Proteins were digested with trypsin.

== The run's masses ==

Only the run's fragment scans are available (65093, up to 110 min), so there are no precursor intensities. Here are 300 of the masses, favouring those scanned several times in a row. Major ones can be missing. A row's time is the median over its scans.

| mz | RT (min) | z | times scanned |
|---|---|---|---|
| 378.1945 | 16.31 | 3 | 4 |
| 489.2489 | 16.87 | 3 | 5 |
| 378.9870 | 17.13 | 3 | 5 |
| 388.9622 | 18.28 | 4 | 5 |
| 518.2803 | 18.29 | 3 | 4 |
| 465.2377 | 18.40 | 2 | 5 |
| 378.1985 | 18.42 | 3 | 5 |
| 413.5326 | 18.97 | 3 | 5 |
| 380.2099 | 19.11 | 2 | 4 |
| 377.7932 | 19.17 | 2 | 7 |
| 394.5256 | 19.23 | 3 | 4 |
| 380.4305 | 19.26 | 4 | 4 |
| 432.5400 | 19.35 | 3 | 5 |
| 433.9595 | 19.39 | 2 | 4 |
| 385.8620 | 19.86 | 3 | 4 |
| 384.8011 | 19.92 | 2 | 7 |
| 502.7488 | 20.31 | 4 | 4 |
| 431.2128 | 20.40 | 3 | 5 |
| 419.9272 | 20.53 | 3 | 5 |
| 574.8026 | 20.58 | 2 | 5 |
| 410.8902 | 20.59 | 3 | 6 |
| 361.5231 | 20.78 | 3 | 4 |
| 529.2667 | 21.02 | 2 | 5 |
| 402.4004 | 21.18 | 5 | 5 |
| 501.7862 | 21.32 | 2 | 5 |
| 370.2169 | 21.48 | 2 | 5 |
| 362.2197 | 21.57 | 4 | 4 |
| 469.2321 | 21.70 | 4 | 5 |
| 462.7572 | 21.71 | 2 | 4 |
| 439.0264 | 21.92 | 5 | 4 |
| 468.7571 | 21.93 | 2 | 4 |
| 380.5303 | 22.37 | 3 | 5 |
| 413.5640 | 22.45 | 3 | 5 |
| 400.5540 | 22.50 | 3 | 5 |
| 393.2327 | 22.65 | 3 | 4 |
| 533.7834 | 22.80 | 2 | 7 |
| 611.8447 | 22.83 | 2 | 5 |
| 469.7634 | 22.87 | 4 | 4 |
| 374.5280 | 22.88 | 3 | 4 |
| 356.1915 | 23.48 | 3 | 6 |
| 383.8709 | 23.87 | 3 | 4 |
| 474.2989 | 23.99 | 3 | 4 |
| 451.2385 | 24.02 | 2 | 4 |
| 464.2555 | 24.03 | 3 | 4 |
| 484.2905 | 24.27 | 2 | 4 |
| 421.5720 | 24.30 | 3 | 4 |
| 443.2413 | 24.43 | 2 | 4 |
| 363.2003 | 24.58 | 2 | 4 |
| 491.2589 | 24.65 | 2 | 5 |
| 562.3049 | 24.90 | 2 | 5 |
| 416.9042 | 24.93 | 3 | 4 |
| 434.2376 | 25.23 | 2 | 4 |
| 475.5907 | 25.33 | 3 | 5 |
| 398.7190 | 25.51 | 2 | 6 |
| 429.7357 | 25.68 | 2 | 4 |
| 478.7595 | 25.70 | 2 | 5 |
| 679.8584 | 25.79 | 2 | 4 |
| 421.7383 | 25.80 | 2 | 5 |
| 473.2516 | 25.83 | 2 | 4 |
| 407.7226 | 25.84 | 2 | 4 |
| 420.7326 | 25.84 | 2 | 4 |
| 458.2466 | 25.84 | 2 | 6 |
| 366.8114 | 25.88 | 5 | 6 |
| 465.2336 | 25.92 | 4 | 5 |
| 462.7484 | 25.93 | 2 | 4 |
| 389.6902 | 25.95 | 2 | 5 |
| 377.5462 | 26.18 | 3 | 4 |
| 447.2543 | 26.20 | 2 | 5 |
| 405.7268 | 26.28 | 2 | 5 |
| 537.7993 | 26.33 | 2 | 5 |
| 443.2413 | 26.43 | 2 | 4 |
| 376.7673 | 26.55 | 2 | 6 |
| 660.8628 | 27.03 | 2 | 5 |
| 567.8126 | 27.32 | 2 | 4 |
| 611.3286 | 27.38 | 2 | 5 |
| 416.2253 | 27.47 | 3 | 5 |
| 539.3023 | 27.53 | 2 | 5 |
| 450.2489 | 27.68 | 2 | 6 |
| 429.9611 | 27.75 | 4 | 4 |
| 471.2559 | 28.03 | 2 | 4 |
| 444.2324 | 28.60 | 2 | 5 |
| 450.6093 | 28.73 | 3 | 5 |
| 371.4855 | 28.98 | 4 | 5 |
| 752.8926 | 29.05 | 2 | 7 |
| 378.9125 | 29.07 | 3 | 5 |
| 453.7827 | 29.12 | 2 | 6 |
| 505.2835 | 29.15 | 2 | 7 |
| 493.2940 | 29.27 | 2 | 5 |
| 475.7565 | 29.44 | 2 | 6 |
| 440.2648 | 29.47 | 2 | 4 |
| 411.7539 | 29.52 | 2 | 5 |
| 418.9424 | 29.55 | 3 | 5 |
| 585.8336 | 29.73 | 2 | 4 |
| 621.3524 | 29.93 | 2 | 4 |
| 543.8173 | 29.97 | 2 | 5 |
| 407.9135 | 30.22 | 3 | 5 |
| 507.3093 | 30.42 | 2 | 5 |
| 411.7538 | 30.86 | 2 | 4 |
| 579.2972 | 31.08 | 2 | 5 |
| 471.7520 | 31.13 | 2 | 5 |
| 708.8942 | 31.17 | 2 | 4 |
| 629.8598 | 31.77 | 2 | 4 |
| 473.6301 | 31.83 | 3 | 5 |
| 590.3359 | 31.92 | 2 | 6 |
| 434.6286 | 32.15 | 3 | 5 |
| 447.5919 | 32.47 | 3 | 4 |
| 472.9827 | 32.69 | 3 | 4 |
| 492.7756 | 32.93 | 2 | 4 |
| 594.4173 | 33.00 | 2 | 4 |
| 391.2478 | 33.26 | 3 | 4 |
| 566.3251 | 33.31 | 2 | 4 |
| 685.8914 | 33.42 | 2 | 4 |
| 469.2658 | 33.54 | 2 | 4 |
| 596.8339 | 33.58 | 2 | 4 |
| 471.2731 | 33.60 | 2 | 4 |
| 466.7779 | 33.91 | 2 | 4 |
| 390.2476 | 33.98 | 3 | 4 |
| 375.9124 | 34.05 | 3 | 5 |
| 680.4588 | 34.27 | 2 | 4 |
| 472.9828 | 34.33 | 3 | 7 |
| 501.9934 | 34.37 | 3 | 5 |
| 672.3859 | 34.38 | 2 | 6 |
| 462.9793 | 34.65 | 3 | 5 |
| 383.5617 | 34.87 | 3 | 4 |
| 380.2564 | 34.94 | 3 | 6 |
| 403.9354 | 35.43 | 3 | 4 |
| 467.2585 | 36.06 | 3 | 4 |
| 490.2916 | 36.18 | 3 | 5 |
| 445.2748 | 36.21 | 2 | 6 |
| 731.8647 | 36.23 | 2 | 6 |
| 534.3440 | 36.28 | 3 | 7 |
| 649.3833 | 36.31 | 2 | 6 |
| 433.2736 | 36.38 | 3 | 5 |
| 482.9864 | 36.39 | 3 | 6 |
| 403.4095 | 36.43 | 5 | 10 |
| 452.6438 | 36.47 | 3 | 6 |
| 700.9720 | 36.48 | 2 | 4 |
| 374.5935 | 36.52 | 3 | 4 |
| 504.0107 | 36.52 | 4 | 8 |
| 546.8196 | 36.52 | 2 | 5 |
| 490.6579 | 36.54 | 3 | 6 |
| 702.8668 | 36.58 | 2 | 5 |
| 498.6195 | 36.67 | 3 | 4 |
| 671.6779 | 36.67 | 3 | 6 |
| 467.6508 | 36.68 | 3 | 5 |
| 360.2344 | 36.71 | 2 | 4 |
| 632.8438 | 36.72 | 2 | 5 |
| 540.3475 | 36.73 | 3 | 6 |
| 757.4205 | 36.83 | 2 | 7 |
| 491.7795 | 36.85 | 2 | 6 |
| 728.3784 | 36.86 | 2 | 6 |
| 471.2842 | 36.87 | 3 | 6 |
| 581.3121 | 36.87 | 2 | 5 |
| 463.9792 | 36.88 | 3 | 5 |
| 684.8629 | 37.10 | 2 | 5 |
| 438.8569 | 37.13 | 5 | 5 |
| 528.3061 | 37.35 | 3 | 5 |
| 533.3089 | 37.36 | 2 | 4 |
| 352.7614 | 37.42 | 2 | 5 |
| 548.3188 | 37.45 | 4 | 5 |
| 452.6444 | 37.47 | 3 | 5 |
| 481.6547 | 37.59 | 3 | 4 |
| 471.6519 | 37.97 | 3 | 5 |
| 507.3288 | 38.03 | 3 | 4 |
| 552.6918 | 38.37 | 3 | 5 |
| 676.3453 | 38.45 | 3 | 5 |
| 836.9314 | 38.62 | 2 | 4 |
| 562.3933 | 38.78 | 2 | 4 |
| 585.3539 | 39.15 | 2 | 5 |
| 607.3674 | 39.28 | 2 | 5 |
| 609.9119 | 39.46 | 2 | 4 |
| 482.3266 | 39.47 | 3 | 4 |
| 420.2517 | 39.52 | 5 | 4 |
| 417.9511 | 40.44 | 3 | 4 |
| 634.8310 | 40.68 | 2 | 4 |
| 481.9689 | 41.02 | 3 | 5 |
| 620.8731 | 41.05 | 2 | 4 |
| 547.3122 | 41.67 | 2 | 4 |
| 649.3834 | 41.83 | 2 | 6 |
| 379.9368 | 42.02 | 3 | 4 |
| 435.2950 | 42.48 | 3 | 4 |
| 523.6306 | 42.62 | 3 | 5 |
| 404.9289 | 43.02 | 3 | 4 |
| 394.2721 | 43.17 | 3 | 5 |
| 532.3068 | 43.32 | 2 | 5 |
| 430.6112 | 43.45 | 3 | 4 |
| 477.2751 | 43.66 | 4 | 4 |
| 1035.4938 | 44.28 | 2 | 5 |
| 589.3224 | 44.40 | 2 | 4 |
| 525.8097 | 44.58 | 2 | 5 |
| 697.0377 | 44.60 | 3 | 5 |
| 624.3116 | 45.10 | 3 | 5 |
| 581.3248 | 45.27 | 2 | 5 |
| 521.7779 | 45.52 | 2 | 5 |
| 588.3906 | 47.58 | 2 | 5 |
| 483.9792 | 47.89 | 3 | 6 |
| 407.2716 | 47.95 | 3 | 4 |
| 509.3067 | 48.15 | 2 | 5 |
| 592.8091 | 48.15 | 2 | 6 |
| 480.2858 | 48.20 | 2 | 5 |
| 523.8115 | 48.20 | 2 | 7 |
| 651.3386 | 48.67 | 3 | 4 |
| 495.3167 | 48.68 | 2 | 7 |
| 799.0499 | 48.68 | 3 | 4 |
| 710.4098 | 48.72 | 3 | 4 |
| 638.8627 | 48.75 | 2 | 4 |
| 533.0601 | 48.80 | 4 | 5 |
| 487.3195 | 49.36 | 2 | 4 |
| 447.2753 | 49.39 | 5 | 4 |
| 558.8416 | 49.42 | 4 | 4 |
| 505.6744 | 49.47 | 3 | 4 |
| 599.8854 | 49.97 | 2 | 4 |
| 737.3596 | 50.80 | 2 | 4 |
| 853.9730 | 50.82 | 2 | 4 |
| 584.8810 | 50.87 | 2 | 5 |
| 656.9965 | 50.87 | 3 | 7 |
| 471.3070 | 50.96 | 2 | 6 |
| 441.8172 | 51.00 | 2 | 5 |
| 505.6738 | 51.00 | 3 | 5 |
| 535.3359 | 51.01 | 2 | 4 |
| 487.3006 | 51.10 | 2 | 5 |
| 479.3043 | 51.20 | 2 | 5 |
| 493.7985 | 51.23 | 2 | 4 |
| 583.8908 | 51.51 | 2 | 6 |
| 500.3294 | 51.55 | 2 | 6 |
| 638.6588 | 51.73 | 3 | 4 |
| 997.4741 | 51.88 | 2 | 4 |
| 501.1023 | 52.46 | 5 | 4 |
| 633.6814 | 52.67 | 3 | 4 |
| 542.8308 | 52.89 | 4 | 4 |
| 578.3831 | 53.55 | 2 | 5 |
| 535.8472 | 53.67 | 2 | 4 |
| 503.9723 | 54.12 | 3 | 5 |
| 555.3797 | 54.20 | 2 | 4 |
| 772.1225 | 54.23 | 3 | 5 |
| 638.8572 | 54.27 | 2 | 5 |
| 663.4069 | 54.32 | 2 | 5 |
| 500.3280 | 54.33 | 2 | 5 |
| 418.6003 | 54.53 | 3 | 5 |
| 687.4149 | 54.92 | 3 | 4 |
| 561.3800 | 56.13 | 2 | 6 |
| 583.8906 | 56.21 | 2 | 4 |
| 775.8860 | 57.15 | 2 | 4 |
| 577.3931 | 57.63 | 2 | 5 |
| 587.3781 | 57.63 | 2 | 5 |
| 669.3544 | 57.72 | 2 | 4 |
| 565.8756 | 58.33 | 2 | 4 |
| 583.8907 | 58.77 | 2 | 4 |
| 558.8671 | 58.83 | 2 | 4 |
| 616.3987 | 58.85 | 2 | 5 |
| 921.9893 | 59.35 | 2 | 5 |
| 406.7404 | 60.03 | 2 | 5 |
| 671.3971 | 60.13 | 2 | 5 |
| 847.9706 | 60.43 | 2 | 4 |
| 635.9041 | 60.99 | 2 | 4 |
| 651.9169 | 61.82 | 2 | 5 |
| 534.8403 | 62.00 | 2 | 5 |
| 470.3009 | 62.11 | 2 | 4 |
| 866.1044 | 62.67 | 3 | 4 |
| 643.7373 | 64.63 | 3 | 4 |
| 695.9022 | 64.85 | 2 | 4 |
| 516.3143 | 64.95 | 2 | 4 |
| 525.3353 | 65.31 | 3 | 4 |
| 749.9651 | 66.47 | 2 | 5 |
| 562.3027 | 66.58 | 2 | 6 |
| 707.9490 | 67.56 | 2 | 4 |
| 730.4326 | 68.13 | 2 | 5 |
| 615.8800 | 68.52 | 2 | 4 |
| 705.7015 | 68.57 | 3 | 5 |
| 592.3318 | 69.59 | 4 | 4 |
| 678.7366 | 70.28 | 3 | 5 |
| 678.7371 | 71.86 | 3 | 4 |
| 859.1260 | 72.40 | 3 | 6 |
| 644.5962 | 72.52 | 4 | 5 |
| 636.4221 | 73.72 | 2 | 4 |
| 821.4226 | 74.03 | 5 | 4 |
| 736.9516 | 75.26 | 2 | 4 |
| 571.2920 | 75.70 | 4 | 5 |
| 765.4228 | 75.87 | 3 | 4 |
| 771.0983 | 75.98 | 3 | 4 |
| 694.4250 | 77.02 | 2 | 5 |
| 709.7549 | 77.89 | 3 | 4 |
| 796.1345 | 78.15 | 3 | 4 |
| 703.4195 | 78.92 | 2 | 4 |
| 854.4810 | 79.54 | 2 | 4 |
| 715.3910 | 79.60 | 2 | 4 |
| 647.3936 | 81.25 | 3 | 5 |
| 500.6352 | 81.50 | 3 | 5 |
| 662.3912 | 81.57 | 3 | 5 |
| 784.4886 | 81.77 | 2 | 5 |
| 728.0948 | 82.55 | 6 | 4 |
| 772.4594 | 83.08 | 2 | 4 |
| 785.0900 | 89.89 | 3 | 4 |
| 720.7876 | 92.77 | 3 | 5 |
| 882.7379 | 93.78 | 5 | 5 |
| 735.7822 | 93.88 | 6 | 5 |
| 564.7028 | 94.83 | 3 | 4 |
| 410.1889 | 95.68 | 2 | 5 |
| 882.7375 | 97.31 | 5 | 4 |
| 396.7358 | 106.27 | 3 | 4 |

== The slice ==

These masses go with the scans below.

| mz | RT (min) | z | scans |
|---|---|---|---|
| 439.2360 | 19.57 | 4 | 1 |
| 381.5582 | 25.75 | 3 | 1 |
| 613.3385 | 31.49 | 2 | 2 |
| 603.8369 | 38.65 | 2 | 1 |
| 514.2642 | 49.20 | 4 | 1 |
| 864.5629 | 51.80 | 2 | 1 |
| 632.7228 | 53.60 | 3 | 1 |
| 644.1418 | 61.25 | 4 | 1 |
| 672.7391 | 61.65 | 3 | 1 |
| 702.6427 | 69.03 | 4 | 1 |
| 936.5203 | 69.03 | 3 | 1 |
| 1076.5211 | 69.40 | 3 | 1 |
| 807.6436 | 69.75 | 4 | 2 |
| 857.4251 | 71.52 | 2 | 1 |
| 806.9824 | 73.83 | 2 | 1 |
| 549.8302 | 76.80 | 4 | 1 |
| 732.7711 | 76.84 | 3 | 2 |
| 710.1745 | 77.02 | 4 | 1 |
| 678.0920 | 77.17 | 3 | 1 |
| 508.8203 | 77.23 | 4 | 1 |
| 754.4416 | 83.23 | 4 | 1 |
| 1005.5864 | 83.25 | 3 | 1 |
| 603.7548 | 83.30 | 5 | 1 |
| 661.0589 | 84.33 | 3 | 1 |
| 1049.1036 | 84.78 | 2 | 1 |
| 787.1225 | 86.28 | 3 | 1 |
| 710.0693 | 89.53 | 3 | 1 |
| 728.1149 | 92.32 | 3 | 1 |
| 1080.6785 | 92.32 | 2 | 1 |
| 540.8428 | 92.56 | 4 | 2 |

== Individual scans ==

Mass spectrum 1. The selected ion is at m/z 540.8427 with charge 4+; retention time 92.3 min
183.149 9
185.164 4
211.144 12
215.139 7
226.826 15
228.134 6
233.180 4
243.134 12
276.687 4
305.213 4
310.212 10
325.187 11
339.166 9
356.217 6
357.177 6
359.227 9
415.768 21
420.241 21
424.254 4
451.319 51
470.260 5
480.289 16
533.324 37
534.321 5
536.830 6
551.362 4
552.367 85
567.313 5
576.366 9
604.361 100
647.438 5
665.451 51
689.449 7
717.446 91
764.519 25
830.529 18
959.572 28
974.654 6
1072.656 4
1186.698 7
Best candidate: [TMTpro]-DLALIEINPLVITK[TMTpro]
Match probability: 99%
Other candidates: none in contention
Fragment ions:
- int(PL-CO), 183.149
- int(PL), 211.144
- int(IT), 215.139
- int(IN), 228.134
- int(IE), 243.134
- y2++, 276.687
- cleaved tag, 305.213
- int(PLV), 310.212
- int(INP), 325.187
- int(EIN-H2O), 339.166
- int(LIE), 356.217
- int(EIN), 357.177
- b1+, 420.241
- int(NPLV), 424.254
- y1+, 451.319
- int(IEIN), 470.260
- b2+, 533.324
- y2+, 552.367
- a3+, 576.366
- b3+, 604.361
- y3-H2O+, 647.438
- y3+, 665.451
- a4+, 689.449
- b4+, 717.446
- y4+, 764.519
- b5+, 830.529
- b6+, 959.572
- y6+, 974.654
- b7+, 1072.656
- b8+, 1186.698

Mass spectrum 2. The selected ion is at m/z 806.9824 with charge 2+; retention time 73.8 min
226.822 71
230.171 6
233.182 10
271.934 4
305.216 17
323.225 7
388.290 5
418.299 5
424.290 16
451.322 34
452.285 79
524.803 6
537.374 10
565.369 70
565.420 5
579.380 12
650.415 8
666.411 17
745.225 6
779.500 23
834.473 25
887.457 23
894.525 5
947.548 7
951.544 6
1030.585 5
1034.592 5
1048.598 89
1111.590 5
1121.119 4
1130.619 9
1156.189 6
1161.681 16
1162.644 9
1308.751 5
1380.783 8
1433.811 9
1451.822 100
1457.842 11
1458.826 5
Best candidate: [TMTpro]-FLPGDLSQK[TMTpro]
Match probability: 99%
Other candidates: none in contention
Fragment ions:
- cleaved tag, 305.216
- a1+, 424.290
- y1+, 451.322
- b1+, 452.285
- y7++, 524.803
- a2+, 537.374
- b2+, 565.369
- y2+, 579.380
- y3+, 666.411
- y4+, 779.500
- b5+, 834.473
- y5+, 894.525
- b6+, 947.548
- y6+, 951.544
- y7-H2O+, 1030.585
- b7+, 1034.592
- y7+, 1048.598
- y8+, 1161.681
- b8+, 1162.644

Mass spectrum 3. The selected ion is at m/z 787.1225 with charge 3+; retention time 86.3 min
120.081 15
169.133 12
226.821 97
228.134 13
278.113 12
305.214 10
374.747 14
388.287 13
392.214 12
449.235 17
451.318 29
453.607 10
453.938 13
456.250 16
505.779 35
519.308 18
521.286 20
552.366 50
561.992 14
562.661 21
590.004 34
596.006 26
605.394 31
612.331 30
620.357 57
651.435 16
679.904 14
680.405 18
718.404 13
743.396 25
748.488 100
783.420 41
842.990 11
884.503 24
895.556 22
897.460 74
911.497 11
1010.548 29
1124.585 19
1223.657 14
Best candidate: [TMTpro]-TDVYNLNVQLFPVTK[TMTpro]
Match probability: 99%
Other candidates: none in contention
Fragment ions:
- Imm-F, 120.081
- int(NL), 228.134
- int(YN), 278.113
- cleaved tag, 305.214
- y4++, 374.747
- y1+, 451.318
- b2+, 521.286
- y2+, 552.366
- b3+, 620.357
- y3+, 651.435
- y4+, 748.488
- b4+, 783.420
- y5+, 895.556
- b5+, 897.460
- b6+, 1010.548
- b7+, 1124.585
- b8+, 1223.657

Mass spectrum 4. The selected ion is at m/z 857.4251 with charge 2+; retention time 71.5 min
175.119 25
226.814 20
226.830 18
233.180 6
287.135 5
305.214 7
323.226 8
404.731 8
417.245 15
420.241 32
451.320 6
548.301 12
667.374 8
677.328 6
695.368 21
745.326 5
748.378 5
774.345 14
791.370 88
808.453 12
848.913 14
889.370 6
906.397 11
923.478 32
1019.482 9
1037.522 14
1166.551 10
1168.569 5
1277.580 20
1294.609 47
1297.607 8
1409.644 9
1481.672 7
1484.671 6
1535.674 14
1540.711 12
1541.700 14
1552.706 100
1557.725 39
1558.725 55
Best candidate: [TMTpro]-DQFLDNMELER
Match probability: 99%
Other candidates: none in contention
Fragment ions:
- y1+, 175.119
- y2-NH3+, 287.135
- cleaved tag, 305.214
- y3+, 417.245
- b1+, 420.241
- b2+, 548.301
- a3+, 667.374
- y5+, 677.328
- b3+, 695.368
- y6-NH3+, 774.345
- y6+, 791.370
- b4+, 808.453
- parent-NH3++, 848.913
- y7-NH3+, 889.370
- y7+, 906.397
- b5+, 923.478
- y8+, 1019.482
- b6+, 1037.522
- y9+, 1166.551
- b7+, 1168.569
- y10-NH3+, 1277.580
- y10+, 1294.609
- b8+, 1297.607

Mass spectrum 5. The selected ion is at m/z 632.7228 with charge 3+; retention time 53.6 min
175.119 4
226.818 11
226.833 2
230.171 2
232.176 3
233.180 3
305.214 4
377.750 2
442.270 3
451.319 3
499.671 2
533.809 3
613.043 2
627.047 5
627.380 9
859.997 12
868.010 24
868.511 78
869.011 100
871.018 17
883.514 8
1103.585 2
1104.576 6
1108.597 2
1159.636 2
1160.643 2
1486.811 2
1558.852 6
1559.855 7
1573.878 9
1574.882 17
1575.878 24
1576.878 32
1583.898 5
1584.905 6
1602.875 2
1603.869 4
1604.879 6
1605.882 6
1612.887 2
Best candidate: [TMTpro]-K[TMTpro]FEEFK[TMTpro]R
Match probability: 90%
Other candidates: none in contention
Fragment ions:
- y1+, 175.119
- cleaved tag, 305.214
- y3++, 377.750
- y4++, 442.270
- parent-NH3+++, 627.047
- parent-NH3+++ isotope, 627.380
- y6+, 1159.636
- y6+ isotope, 1160.643

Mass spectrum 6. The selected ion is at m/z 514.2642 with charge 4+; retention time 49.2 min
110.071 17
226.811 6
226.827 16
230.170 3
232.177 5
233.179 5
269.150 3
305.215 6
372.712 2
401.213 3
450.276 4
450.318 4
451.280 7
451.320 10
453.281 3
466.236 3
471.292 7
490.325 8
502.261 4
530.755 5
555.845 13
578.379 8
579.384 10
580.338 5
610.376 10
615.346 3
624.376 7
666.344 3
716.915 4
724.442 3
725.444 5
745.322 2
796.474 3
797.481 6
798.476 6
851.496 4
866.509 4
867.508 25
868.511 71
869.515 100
Best candidate: [TMTpro]-EMTHAGELEHLTPER
Match probability: 90%
Other candidates: none in contention
Fragment ions:
- Imm-H, 110.071
- cleaved tag, 305.215
- y3+, 401.213
- b6++, 466.236
- y4+, 502.261
- b7++, 530.755
- y5+, 615.346
- b3+, 666.344

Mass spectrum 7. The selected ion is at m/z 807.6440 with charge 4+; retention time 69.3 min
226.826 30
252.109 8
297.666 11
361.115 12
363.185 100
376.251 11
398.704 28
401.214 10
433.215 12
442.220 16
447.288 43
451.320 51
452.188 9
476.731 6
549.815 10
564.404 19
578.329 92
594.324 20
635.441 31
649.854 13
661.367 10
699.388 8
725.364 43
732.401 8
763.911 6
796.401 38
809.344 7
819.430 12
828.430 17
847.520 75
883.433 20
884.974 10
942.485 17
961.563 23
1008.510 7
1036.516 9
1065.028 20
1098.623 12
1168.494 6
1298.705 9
Best candidate: [TMTpro]-AAMM[Oxidation]ASSEGGMDIEEVAEHNPDAIK[TMTpro]
Match probability: 55%
Other candidates: [TMTpro]-AAM[Oxidation]MASSEGGMDIEEVAEHNPDAIK[TMTpro], 45%
These differ only in where the modification sits.
Fragment ions (top candidate):
- int(HN), 252.109
- int(GGMD), 361.115
- b1+, 376.251
- b2+, 447.288
- y1+, 451.320
- int(AEHN), 452.188
- y7++, 549.815
- y2+, 564.404
- b3+, 578.329
- y3+, 635.441
- y9++, 649.854
- b4-CH4SO+, 661.367
- y10++, 699.388
- b4+, 725.364
- b5-CH4SO+, 732.401
- y11++, 763.911
- b5+, 796.401
- y12-H2O++, 819.430
- y12++, 828.430
- y5+, 847.520
- b6+, 883.433
- y13++, 884.974
- y14++, 942.485
- y6+, 961.563
- y16++, 1036.516
- y17++, 1065.028
- y7+, 1098.623
- y9+, 1298.705

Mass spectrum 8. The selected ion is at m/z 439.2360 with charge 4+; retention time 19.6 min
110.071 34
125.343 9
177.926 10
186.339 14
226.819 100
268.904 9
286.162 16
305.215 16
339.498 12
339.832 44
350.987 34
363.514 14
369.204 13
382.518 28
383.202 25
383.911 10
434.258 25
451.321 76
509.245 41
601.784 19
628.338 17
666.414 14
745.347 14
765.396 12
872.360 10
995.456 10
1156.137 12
Best candidate: [TMTpro]-EHGHHDAGGTK[TMTpro]
Match probability: 99%
Other candidates: none in contention
Fragment ions:
- Imm-H, 110.071
- b2++, 286.162
- cleaved tag, 305.215
- b6+++, 339.832
- b7+++, 363.514
- b8+++, 382.518
- b4++, 383.202
- b1+, 434.258
- y1+, 451.321
- b6++, 509.245
- b9++, 601.784
- b3+, 628.338
- y4+, 666.414
- b4+, 765.396

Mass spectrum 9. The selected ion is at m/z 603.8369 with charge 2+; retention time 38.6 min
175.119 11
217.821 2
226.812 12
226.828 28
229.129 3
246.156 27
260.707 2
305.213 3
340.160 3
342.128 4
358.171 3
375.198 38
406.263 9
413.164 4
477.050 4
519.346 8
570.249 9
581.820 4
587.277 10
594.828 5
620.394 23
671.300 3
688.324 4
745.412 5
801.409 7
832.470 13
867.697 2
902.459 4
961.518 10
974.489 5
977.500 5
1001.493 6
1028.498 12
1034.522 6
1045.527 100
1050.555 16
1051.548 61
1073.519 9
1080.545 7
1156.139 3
Best candidate: [TMTpro]-TITPDEAR
Match probability: 99%
Other candidates: none in contention
Fragment ions:
- y1+, 175.119
- y2-NH3+, 229.129
- y2+, 246.156
- cleaved tag, 305.213
- int(PDE), 342.128
- y3-NH3+, 358.171
- y3+, 375.198
- b1+, 406.263
- int(PDEA), 413.164
- b2+, 519.346
- y5-NH3+, 570.249
- y5+, 587.277
- parent-H2O++, 594.828
- b3+, 620.394
- y6-NH3+, 671.300
- y6+, 688.324
- y7+, 801.409
- b5+, 832.470
- b6+, 961.518

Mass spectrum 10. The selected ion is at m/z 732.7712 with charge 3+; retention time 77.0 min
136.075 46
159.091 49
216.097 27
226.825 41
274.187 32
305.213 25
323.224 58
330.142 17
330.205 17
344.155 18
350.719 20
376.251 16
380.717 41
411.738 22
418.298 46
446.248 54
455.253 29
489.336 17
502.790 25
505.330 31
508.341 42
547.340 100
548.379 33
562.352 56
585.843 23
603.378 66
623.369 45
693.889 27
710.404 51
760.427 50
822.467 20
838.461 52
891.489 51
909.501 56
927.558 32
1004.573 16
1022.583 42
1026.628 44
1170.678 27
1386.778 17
Best candidate: [TMTpro]-AINPLGGVPTLVHDGK[TMTpro]
Match probability: 99%
Other candidates: none in contention
Fragment ions:
- cleaved tag, 305.213
- b1+, 376.251
- y4++, 380.717
- b2+, 489.336
- y2+, 508.341
- y8++, 585.843
- b3+, 603.378
- y3+, 623.369
- y4+, 760.427
- b7+, 927.558
- b8+, 1026.628
- y8+, 1170.678

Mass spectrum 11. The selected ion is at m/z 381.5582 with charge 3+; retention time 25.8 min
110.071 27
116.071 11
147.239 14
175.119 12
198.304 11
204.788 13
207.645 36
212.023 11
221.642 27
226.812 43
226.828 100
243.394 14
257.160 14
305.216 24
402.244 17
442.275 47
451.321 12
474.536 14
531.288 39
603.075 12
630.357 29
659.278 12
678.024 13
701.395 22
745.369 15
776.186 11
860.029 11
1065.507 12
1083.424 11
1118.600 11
Best candidate: [TMTpro]-HAVEQVR
Match probability: 85%
Other candidates: none of these, 15%
Fragment ions:
- Imm-H, 110.071
- y1+, 175.119
- b1++, 221.642
- b2++, 257.160
- cleaved tag, 305.216
- y3+, 402.244
- b1+, 442.275
- y4+, 531.288
- y5+, 630.357
- y6+, 701.395

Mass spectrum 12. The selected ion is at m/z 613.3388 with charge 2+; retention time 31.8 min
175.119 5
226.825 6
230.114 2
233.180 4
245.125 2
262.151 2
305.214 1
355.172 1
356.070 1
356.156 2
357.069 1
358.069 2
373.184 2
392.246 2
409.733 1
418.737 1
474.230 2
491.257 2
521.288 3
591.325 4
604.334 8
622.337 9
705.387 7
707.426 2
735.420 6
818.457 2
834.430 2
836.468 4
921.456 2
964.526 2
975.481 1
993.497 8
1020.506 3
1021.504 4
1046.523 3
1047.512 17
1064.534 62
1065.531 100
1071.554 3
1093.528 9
Best candidate: [TMTpro]-SQ[Deamidated]TITQSR
Match probability: 99%
Other candidates: none in contention
Fragment ions:
- y1+, 175.119
- y2-NH3+, 245.125
- y2+, 262.151
- cleaved tag, 305.214
- y3-NH3+, 373.184
- b1+, 392.246
- y4-NH3+, 474.230
- y4+, 491.257
- b2+, 521.288
- b3+, 622.337
- y6+, 705.387
- a4+, 707.426
- b4+, 735.420
- b5-H2O+, 818.457
- y7+, 834.430
- b5+, 836.468
- b6+, 964.526

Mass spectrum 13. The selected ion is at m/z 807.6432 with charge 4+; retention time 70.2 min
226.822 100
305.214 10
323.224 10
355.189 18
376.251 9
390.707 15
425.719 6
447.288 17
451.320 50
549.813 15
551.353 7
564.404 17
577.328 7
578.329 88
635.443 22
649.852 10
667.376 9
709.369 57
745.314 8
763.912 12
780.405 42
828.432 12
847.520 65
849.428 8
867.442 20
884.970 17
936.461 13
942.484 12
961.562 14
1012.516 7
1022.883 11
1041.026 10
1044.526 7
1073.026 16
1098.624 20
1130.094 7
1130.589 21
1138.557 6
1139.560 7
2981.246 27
Best candidate: [TMTpro]-AAMMASSEGGM[Oxidation]DIEEVAEHNPDAIK[TMTpro]
Match probability: 99%
Other candidates: none in contention
Fragment ions:
- cleaved tag, 305.214
- b1+, 376.251
- b2+, 447.288
- y1+, 451.320
- y7++, 549.813
- y2+, 564.404
- b3+, 578.329
- y3+, 635.443
- y9++, 649.852
- b4+, 709.369
- y11++, 763.912
- b5+, 780.405
- y12++, 828.432
- y5+, 847.520
- b6-H2O+, 849.428
- b6+, 867.442
- y13++, 884.970
- b7-H2O+, 936.461
- y14++, 942.484
- y6+, 961.562
- y17-CH4SO++, 1041.026
- y17++, 1073.026
- y7+, 1098.624

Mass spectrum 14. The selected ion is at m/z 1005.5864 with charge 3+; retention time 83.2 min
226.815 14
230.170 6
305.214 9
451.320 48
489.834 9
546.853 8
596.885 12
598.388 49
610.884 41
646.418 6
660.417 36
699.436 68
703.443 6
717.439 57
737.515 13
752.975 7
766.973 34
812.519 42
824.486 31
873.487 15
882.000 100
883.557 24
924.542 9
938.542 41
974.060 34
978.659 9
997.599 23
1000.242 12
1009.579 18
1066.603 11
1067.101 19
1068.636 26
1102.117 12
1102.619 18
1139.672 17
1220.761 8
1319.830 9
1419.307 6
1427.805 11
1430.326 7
Best candidate: [TMTpro]-K[TMTpro]LQGGQVNVDDLAANALTFK[TMTpro]
Match probability: 99%
Other candidates: none in contention
Fragment ions:
- cleaved tag, 305.214
- y1+, 451.320
- b3++, 489.834
- b5++, 546.853
- y2+, 598.388
- b6++, 610.884
- b7++, 660.417
- y3+, 699.436
- b8++, 717.439
- b1+, 737.515
- b9++, 766.973
- y4+, 812.519
- b10++, 824.486
- b11-NH3++, 873.487
- b11++, 882.000
- y5+, 883.557
- b12++, 938.542
- b13++, 974.060
- b3+, 978.659
- y6+, 997.599
- b14++, 1009.579
- b15++, 1066.603
- b15++ isotope, 1067.101
- y7+, 1068.636
- b16++, 1102.117
- b16++ isotope, 1102.619
- y8+, 1139.672
- b6+, 1220.761
- b7+, 1319.830

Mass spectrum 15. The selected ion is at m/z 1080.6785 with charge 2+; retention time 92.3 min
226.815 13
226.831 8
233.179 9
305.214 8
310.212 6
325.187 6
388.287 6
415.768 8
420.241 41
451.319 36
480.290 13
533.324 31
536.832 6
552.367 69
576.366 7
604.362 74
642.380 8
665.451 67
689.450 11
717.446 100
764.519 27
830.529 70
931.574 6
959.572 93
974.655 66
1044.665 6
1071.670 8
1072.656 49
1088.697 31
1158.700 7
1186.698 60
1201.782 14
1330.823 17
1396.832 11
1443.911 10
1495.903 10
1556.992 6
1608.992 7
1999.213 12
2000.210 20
The same neutral mass as scan 1, at another charge and at about the same time. Recurring here: that scan's b6+, b7+, b8+, y1+, y2+, y3+, y4+ and y6+.
Best candidate: [TMTpro]-DLALIEINPLVITK[TMTpro]
Match probability: 99%
Other candidates: none in contention
Fragment ions:
- cleaved tag, 305.214
- int(PLV), 310.212
- int(INP), 325.187
- b1+, 420.241
- y1+, 451.319
- b2+, 533.324
- y2+, 552.367
- a3+, 576.366
- b3+, 604.362
- y3+, 665.451
- a4+, 689.450
- b4+, 717.446
- y4+, 764.519
- b5+, 830.529
- a6+, 931.574
- b6+, 959.572
- y6+, 974.655
- a7+, 1044.665
- parent-H2O++, 1071.670
- b7+, 1072.656
- y7+, 1088.697
- a8+, 1158.700
- b8+, 1186.698
- y8+, 1201.782
- y9+, 1330.823
- b10+, 1396.832
- y10+, 1443.911
- b11+, 1495.903
- y11+, 1556.992
- b12+, 1608.992

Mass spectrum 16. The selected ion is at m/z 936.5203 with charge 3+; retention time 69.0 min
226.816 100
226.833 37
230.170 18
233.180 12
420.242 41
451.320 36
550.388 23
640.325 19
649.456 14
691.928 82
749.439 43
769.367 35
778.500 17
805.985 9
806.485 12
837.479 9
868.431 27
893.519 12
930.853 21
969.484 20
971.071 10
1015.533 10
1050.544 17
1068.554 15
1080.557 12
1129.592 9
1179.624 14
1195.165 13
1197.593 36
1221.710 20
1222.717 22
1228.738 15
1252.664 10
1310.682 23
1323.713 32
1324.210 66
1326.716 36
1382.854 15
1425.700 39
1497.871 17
Best candidate: [TMTpro]-DGYEVTVEIN[Deamidated]GK[TMTpro]DEVVK[TMTpro]
Match probability: 99%
Other candidates: none in contention
Fragment ions:
- b1+, 420.242
- y1+, 451.320
- y2+, 550.388
- b3+, 640.325
- y3+, 649.456
- y7++, 691.928
- y8++, 749.439
- b4+, 769.367
- y4+, 778.500
- y9++, 805.985
- y9++ isotope, 806.485
- b5+, 868.431
- y5+, 893.519
- parent-NH3+++, 930.853
- b6+, 969.484
- b13++, 1015.533
- b7-H2O+, 1050.544
- b7+, 1068.554
- b15++, 1129.592
- b8+, 1197.593
- b9+, 1310.682
- y7+, 1382.854
- b10+, 1425.700
- y8+, 1497.871

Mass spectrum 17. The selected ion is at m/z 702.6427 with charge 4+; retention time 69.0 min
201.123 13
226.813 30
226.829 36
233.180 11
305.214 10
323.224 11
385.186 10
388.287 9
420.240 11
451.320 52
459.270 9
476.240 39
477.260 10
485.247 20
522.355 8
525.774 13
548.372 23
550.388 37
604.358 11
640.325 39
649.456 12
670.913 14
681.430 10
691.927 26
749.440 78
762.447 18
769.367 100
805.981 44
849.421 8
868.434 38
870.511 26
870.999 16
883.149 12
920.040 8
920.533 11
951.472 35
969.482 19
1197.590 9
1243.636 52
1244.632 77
Same neutral mass as scan 16, at another charge and at about the same time. Shared peaks include that scan's b6+, b8+, y1+, y2+, y3+, y7++, y8++ and y9++.
Best candidate: [TMTpro]-DGYEVTVEIN[Deamidated]GK[TMTpro]DEVVK[TMTpro]
Match probability: 99%
Other candidates: none in contention
Fragment ions:
- int(VT), 201.123
- cleaved tag, 305.214
- b1+, 420.240
- y1+, 451.320
- b2+, 477.260
- y2+, 550.388
- b3+, 640.325
- y3+, 649.456
- y7++, 691.927
- y8++, 749.440
- b4+, 769.367
- y9++, 805.981
- b5+, 868.434
- y10++, 870.511
- y11++, 920.040
- b6-H2O+, 951.472
- b6+, 969.482
- b8+, 1197.590

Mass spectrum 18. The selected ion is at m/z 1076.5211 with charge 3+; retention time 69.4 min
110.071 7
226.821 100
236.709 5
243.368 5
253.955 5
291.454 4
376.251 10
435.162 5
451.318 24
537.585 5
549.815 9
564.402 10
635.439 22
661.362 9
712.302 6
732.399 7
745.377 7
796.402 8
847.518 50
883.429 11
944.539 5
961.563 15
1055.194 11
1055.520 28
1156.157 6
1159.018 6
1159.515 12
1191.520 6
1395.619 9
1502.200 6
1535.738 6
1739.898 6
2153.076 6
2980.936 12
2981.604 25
Same neutral mass as scan 13, in a different charge state. A modification may sit on another residue here, which would move the fragments between the two sites. The peaks in common include that scan's b1+, y1+, y2+, y3+, y5+, y6+ and y7++.
Best candidate: [TMTpro]-AAM[Oxidation]MASSEGGMDIEEVAEHNPDAIK[TMTpro]
Match probability: 50%
Other candidates: [TMTpro]-AAMM[Oxidation]ASSEGGMDIEEVAEHNPDAIK[TMTpro], 40%
These differ only in where the modification sits.
Fragment ions (top candidate):
- Imm-H, 110.071
- b1+, 376.251
- y1+, 451.318
- y7++, 549.815
- y2+, 564.402
- y3+, 635.439
- b4-CH4SO+, 661.362
- b5-CH4SO+, 732.399
- b5+, 796.402
- y5+, 847.518
- b6+, 883.429
- y6-NH3+, 944.539
- y6+, 961.563
- parent-CH4SO+++, 1055.194
- parent-CH4SO+++ isotope, 1055.520
- b12-CH4SO+, 1395.619

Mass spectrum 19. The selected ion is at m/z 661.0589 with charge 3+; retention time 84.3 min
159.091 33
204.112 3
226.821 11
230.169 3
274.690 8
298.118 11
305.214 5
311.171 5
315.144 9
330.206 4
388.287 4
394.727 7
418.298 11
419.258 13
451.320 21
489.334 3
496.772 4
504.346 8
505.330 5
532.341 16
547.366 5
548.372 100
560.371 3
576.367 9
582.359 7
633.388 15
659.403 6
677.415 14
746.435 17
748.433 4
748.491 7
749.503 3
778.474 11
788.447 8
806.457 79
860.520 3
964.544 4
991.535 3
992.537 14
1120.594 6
Best candidate: [TMTpro]-LSATEWQISLPK[TMTpro]
Match probability: 99%
Other candidates: none in contention
Fragment ions:
- Imm-W, 159.091
- y2++, 274.690
- cleaved tag, 305.214
- int(WQ), 315.144
- b1+, 418.298
- y1+, 451.320
- b2+, 505.330
- y2+, 548.372
- b3+, 576.367
- b4-H2O+, 659.403
- b4+, 677.415
- y4+, 748.491
- b5-H2O+, 788.447
- b5+, 806.457
- a6+, 964.544
- b6+, 992.537
- b7+, 1120.594

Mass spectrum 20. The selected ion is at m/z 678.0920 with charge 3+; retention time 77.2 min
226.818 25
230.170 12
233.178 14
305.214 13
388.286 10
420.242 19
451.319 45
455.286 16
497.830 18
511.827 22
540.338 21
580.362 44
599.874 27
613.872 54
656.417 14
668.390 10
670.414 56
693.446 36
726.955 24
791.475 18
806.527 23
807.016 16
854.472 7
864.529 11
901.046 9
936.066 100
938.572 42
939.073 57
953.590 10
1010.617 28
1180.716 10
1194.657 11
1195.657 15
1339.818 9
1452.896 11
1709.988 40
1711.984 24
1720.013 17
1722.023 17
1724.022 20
Best candidate: [TMTpro]-DK[TMTpro]GIGFLIEK[TMTpro]
Match probability: 99%
Other candidates: none in contention
Fragment ions:
- cleaved tag, 305.214
- b1+, 420.242
- y1+, 451.319
- b3++, 455.286
- b4++, 511.827
- b5++, 540.338
- y2+, 580.362
- b6++, 613.872
- b7++, 670.414
- y3+, 693.446
- b8++, 726.955
- b9++, 791.475
- y4+, 806.527
- y9++, 807.016
- y5+, 953.590
- y6+, 1010.617
- y8+, 1180.716
- b7+, 1339.818
- b8+, 1452.896

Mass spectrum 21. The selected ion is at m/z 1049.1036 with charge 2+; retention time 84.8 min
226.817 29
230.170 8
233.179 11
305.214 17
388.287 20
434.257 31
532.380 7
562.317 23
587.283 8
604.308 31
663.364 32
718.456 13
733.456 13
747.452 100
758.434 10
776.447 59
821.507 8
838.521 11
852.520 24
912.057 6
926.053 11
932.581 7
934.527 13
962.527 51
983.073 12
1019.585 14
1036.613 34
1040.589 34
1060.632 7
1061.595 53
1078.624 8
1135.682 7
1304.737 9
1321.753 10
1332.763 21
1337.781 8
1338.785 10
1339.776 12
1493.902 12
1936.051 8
Best candidate: [TMTpro]-EQTLWVK[TMTpro]PLFNN
Match probability: 99%
Other candidates: none in contention
Fragment ions:
- cleaved tag, 305.214
- b1+, 434.257
- int(VK[TMTpro]), 532.380
- b2+, 562.317
- y5-NH3+, 587.283
- y5+, 604.308
- b3+, 663.364
- int(WVK[TMTpro]), 718.456
- b7++, 747.452
- b4-H2O+, 758.434
- b4+, 776.447
- b9++, 852.520
- b10++, 926.053
- a5+, 934.527
- b5+, 962.527
- b11++, 983.073
- y6-NH3+, 1019.585
- y6+, 1036.613
- parent-NH3++, 1040.589
- b6+, 1061.595
- y7+, 1135.682
- y8-NH3+, 1304.737
- y8+, 1321.753
- b7+, 1493.902

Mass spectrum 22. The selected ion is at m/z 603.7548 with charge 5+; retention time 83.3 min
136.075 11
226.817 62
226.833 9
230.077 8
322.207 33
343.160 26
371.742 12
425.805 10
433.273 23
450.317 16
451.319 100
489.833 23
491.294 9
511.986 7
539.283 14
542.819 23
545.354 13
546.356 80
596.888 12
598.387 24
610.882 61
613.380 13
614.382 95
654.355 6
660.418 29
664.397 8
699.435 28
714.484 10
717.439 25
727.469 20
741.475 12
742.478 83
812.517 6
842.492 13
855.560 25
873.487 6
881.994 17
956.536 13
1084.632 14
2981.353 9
Same neutral mass as scan 14, in a different charge state and at about the same time. Recurring here: scan 14's b6++, b7++, b8++, b11++, y1+, y2+, y3+ and y4+.
Best candidate: [TMTpro]-K[TMTpro]LQGGQVNVDDLAANALTFK[TMTpro]
Match probability: 99%
Other candidates: none in contention
Fragment ions:
- b2++, 425.805
- y5-H2O++, 433.273
- y1+, 451.319
- b3++, 489.833
- y2+, 598.387
- b6++, 610.882
- b7++, 660.418
- y3+, 699.435
- b8++, 717.439
- y4+, 812.517
- b11-NH3++, 873.487
- b11++, 881.994
Another precursor seems to contribute: [TMTpro]-QLPVLNDLYK[TMTpro] [z=3] - b2+ 546.356, y2+ 614.382, y3+ 727.469, b4+ 742.478, y4+ 842.492, b5+ 855.560, y5+ 956.536, b7+ 1084.632

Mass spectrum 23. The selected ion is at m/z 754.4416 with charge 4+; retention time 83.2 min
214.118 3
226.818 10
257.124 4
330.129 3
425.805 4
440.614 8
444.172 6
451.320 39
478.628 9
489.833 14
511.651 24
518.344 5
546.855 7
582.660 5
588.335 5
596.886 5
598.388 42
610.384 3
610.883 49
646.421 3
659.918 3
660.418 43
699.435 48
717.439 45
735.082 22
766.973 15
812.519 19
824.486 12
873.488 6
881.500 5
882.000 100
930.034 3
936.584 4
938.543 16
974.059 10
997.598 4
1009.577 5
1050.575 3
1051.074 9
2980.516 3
The same neutral mass as scan 14, in a different charge state and at about the same time. Shared peaks include scan 14's b12++, b13++, b14++, y1+, y2+, y3+, y4+ and y6+.
Best candidate: [TMTpro]-K[TMTpro]LQGGQVNVDDLAANALTFK[TMTpro]
Match probability: 99%
Other candidates: none in contention
Fragment ions:
- int(VN), 214.118
- int(AAN), 257.124
- int(VDD), 330.129
- b2++, 425.805
- int(NVDD), 444.172
- y1+, 451.320
- b3++, 489.833
- b4++, 518.344
- b5++, 546.855
- y2+, 598.388
- b6++, 610.883
- b7++, 660.418
- y3+, 699.435
- b8++, 717.439
- b9++, 766.973
- y4+, 812.519
- b10++, 824.486
- b11-NH3++, 873.488
- b11++, 882.000
- b12-NH3++, 930.034
- b12++, 938.543
- b13++, 974.059
- y6+, 997.598
- b14++, 1009.577

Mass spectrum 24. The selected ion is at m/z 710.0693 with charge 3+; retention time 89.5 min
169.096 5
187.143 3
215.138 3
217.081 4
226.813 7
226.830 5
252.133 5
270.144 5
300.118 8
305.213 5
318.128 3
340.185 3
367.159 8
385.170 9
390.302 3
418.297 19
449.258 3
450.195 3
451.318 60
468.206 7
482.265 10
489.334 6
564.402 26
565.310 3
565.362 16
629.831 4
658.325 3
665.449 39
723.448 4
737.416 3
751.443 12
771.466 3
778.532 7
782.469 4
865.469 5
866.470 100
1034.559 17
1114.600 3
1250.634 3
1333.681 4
Best candidate: [TMTpro]-LAHTTSVDEVLELLAGR
Match probability: 90%
Other candidates: none in contention
Fragment ions:
- cleaved tag, 305.213
- a1+, 390.302
- b1+, 418.297
- b6-H2O++, 449.258
- b2+, 489.334
- b8++, 565.310
- b9++, 629.831
- y7+, 771.466
- y10+, 1114.600

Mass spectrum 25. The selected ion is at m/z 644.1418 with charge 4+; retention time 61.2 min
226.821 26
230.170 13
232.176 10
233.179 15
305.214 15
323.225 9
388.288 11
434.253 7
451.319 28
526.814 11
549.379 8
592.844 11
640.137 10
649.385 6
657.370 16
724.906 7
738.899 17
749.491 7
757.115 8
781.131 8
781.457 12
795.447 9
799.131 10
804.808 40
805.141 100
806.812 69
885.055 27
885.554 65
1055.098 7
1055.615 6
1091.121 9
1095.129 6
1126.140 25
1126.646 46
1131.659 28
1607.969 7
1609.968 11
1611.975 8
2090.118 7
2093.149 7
Best candidate: [TMTpro]-EK[TMTpro]GEFNYLTK[TMTpro]K[TMTpro]
Match probability: 90%
Other candidates: none in contention
Fragment ions:
- cleaved tag, 305.214
- b1+, 434.253
- y1+, 451.319
- b4++, 526.814
- y4++, 549.379
- b6++, 657.370
- b7++, 738.899
- b8++, 795.447

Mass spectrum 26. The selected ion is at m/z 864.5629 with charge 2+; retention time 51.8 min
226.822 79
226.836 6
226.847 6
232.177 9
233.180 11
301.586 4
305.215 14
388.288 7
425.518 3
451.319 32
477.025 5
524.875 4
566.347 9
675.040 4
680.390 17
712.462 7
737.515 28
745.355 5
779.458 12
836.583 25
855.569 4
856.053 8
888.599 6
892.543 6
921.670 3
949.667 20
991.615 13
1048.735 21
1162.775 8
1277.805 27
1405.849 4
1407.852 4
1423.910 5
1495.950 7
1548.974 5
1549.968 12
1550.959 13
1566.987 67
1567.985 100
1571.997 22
Best candidate: [TMTpro]-K[TMTpro]VLVNDK[TMTpro]
Match probability: 99%
Other candidates: none in contention
Fragment ions:
- cleaved tag, 305.215
- y1+, 451.319
- b4++, 524.875
- y2+, 566.347
- y3+, 680.390
- b1+, 737.515
- y4+, 779.458
- b2+, 836.583
- parent-NH3++, 856.053
- y5+, 892.543
- a3+, 921.670
- b3+, 949.667
- y6+, 991.615
- b4+, 1048.735
- b5+, 1162.775
- b6+, 1277.805

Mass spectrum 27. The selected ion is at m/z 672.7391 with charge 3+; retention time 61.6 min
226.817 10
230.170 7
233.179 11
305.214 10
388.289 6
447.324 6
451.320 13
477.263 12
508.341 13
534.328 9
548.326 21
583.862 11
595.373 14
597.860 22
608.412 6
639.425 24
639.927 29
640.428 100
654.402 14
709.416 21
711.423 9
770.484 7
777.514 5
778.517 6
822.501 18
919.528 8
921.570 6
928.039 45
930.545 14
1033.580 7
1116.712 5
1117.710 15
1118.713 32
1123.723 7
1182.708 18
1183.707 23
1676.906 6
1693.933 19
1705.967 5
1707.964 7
Best candidate: [TMTpro]-GDK[TMTpro]WVLNGSK[TMTpro]
Match probability: 98%
Other candidates: none in contention
Fragment ions:
- cleaved tag, 305.214
- y1+, 451.320
- b2+, 477.263
- b4++, 548.326
- y3+, 595.373
- b5++, 597.860
- b6++, 654.402
- y4+, 709.416
- b7++, 711.423
- y8++, 770.484
- y5+, 822.501
- y6+, 921.570

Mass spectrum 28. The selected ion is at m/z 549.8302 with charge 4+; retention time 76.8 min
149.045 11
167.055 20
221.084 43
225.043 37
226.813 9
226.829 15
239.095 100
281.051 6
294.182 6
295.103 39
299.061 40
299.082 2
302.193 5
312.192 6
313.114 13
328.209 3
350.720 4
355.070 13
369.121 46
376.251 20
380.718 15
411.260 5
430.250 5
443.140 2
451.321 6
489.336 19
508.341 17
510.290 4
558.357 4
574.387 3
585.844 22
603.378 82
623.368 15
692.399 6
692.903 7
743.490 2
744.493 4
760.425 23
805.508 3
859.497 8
Same neutral mass as scan 10, at another charge and at about the same time. Shared peaks include that scan's b1+, b2+, b3+, y2+, y3+, y4+, y4++ and y8++.
Best candidate: [TMTpro]-AINPLGGVPTLVHDGK[TMTpro]
Match probability: 99%
Other candidates: none in contention
Fragment ions:
- y3++, 312.192
- b1+, 376.251
- y4++, 380.718
- int(VPTL), 411.260
- y5++, 430.250
- y1+, 451.321
- b2+, 489.336
- y2+, 508.341
- y8++, 585.844
- b3+, 603.378
- y3+, 623.368
- y11++, 692.399
- y11++ isotope, 692.903
- y4+, 760.425
- y5+, 859.497

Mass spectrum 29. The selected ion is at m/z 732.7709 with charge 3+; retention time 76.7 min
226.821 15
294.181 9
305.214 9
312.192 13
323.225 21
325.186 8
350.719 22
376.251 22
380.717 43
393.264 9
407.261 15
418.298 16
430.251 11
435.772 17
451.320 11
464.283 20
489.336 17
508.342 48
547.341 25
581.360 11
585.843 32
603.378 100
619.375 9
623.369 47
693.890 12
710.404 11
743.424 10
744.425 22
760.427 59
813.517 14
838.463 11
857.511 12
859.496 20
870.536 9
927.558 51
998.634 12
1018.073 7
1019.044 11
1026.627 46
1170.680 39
The same neutral mass as scan 28, at another charge and at about the same time. The peaks in common include scan 28's y2+, y3+, y3++, y4+, y4++, y5+, y5++ and y8++.
Best candidate: [TMTpro]-AINPLGGVPTLVHDGK[TMTpro]
Match probability: 99%
Other candidates: none in contention
Fragment ions:
- cleaved tag, 305.214
- y3++, 312.192
- int(INP), 325.186
- b1+, 376.251
- y4++, 380.717
- y5++, 430.251
- y1+, 451.320
- b2+, 489.336
- y2+, 508.342
- y8++, 585.843
- b3+, 603.378
- y3+, 623.369
- y4+, 760.427
- b5+, 813.517
- y5+, 859.496
- b6+, 870.536
- b7+, 927.558
- a8+, 998.634
- b8+, 1026.627
- y8+, 1170.680

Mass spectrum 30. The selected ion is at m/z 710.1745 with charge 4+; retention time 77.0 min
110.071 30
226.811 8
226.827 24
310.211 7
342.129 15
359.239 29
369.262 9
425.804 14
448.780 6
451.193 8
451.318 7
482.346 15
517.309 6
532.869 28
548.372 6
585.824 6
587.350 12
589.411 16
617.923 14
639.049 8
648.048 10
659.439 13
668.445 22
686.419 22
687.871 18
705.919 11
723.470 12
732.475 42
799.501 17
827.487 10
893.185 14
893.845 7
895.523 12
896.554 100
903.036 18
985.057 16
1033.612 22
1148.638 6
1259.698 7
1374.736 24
Best candidate: [TMTpro]-K[TMTpro]IITIGTQPEDHPIVLDIAR
Match probability: 99%
Other candidates: none in contention
Fragment ions:
- Imm-H, 110.071
- int(PIV), 310.211
- int(PED), 342.129
- y3+, 359.239
- b1++, 369.262
- b2++, 425.804
- y8++, 448.780
- b3++, 482.346
- y9++, 517.309
- b4++, 532.869
- y5+, 587.350
- b5++, 589.411
- b6++, 617.923
- b12+++, 648.048
- b7-H2O++, 659.439
- b7++, 668.445
- y6+, 686.419
- y12++, 687.871
- parent-NH3++++, 705.919
- b8-H2O++, 723.470
- b8++, 732.475
- y7+, 799.501
- y8+, 896.554
- b11++, 903.036
- y9+, 1033.612
- y10+, 1148.638
- y12+, 1374.736

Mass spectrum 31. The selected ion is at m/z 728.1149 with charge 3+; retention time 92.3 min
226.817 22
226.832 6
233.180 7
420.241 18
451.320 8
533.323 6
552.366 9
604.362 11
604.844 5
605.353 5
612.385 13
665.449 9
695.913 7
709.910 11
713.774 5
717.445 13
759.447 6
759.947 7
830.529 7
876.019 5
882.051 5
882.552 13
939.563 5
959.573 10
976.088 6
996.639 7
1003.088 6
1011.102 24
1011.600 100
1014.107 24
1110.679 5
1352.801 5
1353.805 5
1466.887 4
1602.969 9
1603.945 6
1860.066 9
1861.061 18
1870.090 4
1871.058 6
Best candidate: no reliable match

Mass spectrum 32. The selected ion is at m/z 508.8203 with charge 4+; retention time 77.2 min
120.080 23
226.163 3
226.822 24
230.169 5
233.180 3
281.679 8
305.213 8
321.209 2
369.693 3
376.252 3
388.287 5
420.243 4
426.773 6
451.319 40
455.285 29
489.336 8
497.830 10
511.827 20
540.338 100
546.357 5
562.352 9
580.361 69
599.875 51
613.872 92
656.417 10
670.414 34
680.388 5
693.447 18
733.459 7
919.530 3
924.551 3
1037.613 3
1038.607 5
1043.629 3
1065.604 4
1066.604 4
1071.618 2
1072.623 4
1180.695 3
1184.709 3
The same neutral mass as scan 20, at another charge and at about the same time. Recurring here: scan 20's b3++, b4++, b5++, b6++, b7++, y1+, y2+ and y3+.
Best candidate: [TMTpro]-DK[TMTpro]GIGFLIEK[TMTpro]
Match probability: 99%
Other candidates: none in contention
Fragment ions:
- Imm-F, 120.080
- y1++, 226.163
- y2-H2O++, 281.679
- cleaved tag, 305.213
- b1+, 420.243
- b2++, 426.773
- y1+, 451.319
- b3++, 455.285
- b4++, 511.827
- b5++, 540.338
- y7++, 562.352
- y2+, 580.361
- b6++, 613.872
- b7++, 670.414
- y3+, 693.447

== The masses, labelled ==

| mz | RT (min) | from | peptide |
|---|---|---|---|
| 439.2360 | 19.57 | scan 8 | [TMTpro]-EHGHHDAGGTK[TMTpro] |
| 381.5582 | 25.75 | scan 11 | [TMTpro]-HAVEQVR |
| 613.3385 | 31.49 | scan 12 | [TMTpro]-SQ[Deamidated]TITQSR |
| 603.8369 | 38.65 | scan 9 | [TMTpro]-TITPDEAR |
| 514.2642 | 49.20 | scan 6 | [TMTpro]-EMTHAGELEHLTPER |
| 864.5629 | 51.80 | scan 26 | [TMTpro]-K[TMTpro]VLVNDK[TMTpro] |
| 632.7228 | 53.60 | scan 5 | [TMTpro]-K[TMTpro]FEEFK[TMTpro]R |
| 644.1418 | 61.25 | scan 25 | [TMTpro]-EK[TMTpro]GEFNYLTK[TMTpro]K[TMTpro] |
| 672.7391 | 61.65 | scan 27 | [TMTpro]-GDK[TMTpro]WVLNGSK[TMTpro] |
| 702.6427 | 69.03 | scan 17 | [TMTpro]-DGYEVTVEIN[Deamidated]GK[TMTpro]DEVVK[TMTpro] |
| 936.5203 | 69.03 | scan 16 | [TMTpro]-DGYEVTVEIN[Deamidated]GK[TMTpro]DEVVK[TMTpro] |
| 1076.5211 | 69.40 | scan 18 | [TMTpro]-AAM[Oxidation]MASSEGGMDIEEVAEHNPDAIK[TMTpro] (site uncertain) |
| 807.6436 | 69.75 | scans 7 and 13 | [TMTpro]-AAMMASSEGGM[Oxidation]DIEEVAEHNPDAIK[TMTpro] |
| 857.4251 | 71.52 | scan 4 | [TMTpro]-DQFLDNMELER |
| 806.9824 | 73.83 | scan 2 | [TMTpro]-FLPGDLSQK[TMTpro] |
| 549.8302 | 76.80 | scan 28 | [TMTpro]-AINPLGGVPTLVHDGK[TMTpro] |
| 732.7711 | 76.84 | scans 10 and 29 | [TMTpro]-AINPLGGVPTLVHDGK[TMTpro] |
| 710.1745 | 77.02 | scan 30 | [TMTpro]-K[TMTpro]IITIGTQPEDHPIVLDIAR |
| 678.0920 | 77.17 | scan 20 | [TMTpro]-DK[TMTpro]GIGFLIEK[TMTpro] |
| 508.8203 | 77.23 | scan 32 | [TMTpro]-DK[TMTpro]GIGFLIEK[TMTpro] |
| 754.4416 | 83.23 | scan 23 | [TMTpro]-K[TMTpro]LQGGQVNVDDLAANALTFK[TMTpro] |
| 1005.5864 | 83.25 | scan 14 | [TMTpro]-K[TMTpro]LQGGQVNVDDLAANALTFK[TMTpro] |
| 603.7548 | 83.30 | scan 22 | [TMTpro]-K[TMTpro]LQGGQVNVDDLAANALTFK[TMTpro] |
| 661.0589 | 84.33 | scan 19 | [TMTpro]-LSATEWQISLPK[TMTpro] |
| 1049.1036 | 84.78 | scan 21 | [TMTpro]-EQTLWVK[TMTpro]PLFNN |
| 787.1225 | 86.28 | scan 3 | [TMTpro]-TDVYNLNVQLFPVTK[TMTpro] |
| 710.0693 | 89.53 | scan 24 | [TMTpro]-LAHTTSVDEVLELLAGR |
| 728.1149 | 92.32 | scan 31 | unknown |
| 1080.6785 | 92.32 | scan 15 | [TMTpro]-DLALIEINPLVITK[TMTpro] |
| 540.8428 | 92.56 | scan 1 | [TMTpro]-DLALIEINPLVITK[TMTpro] |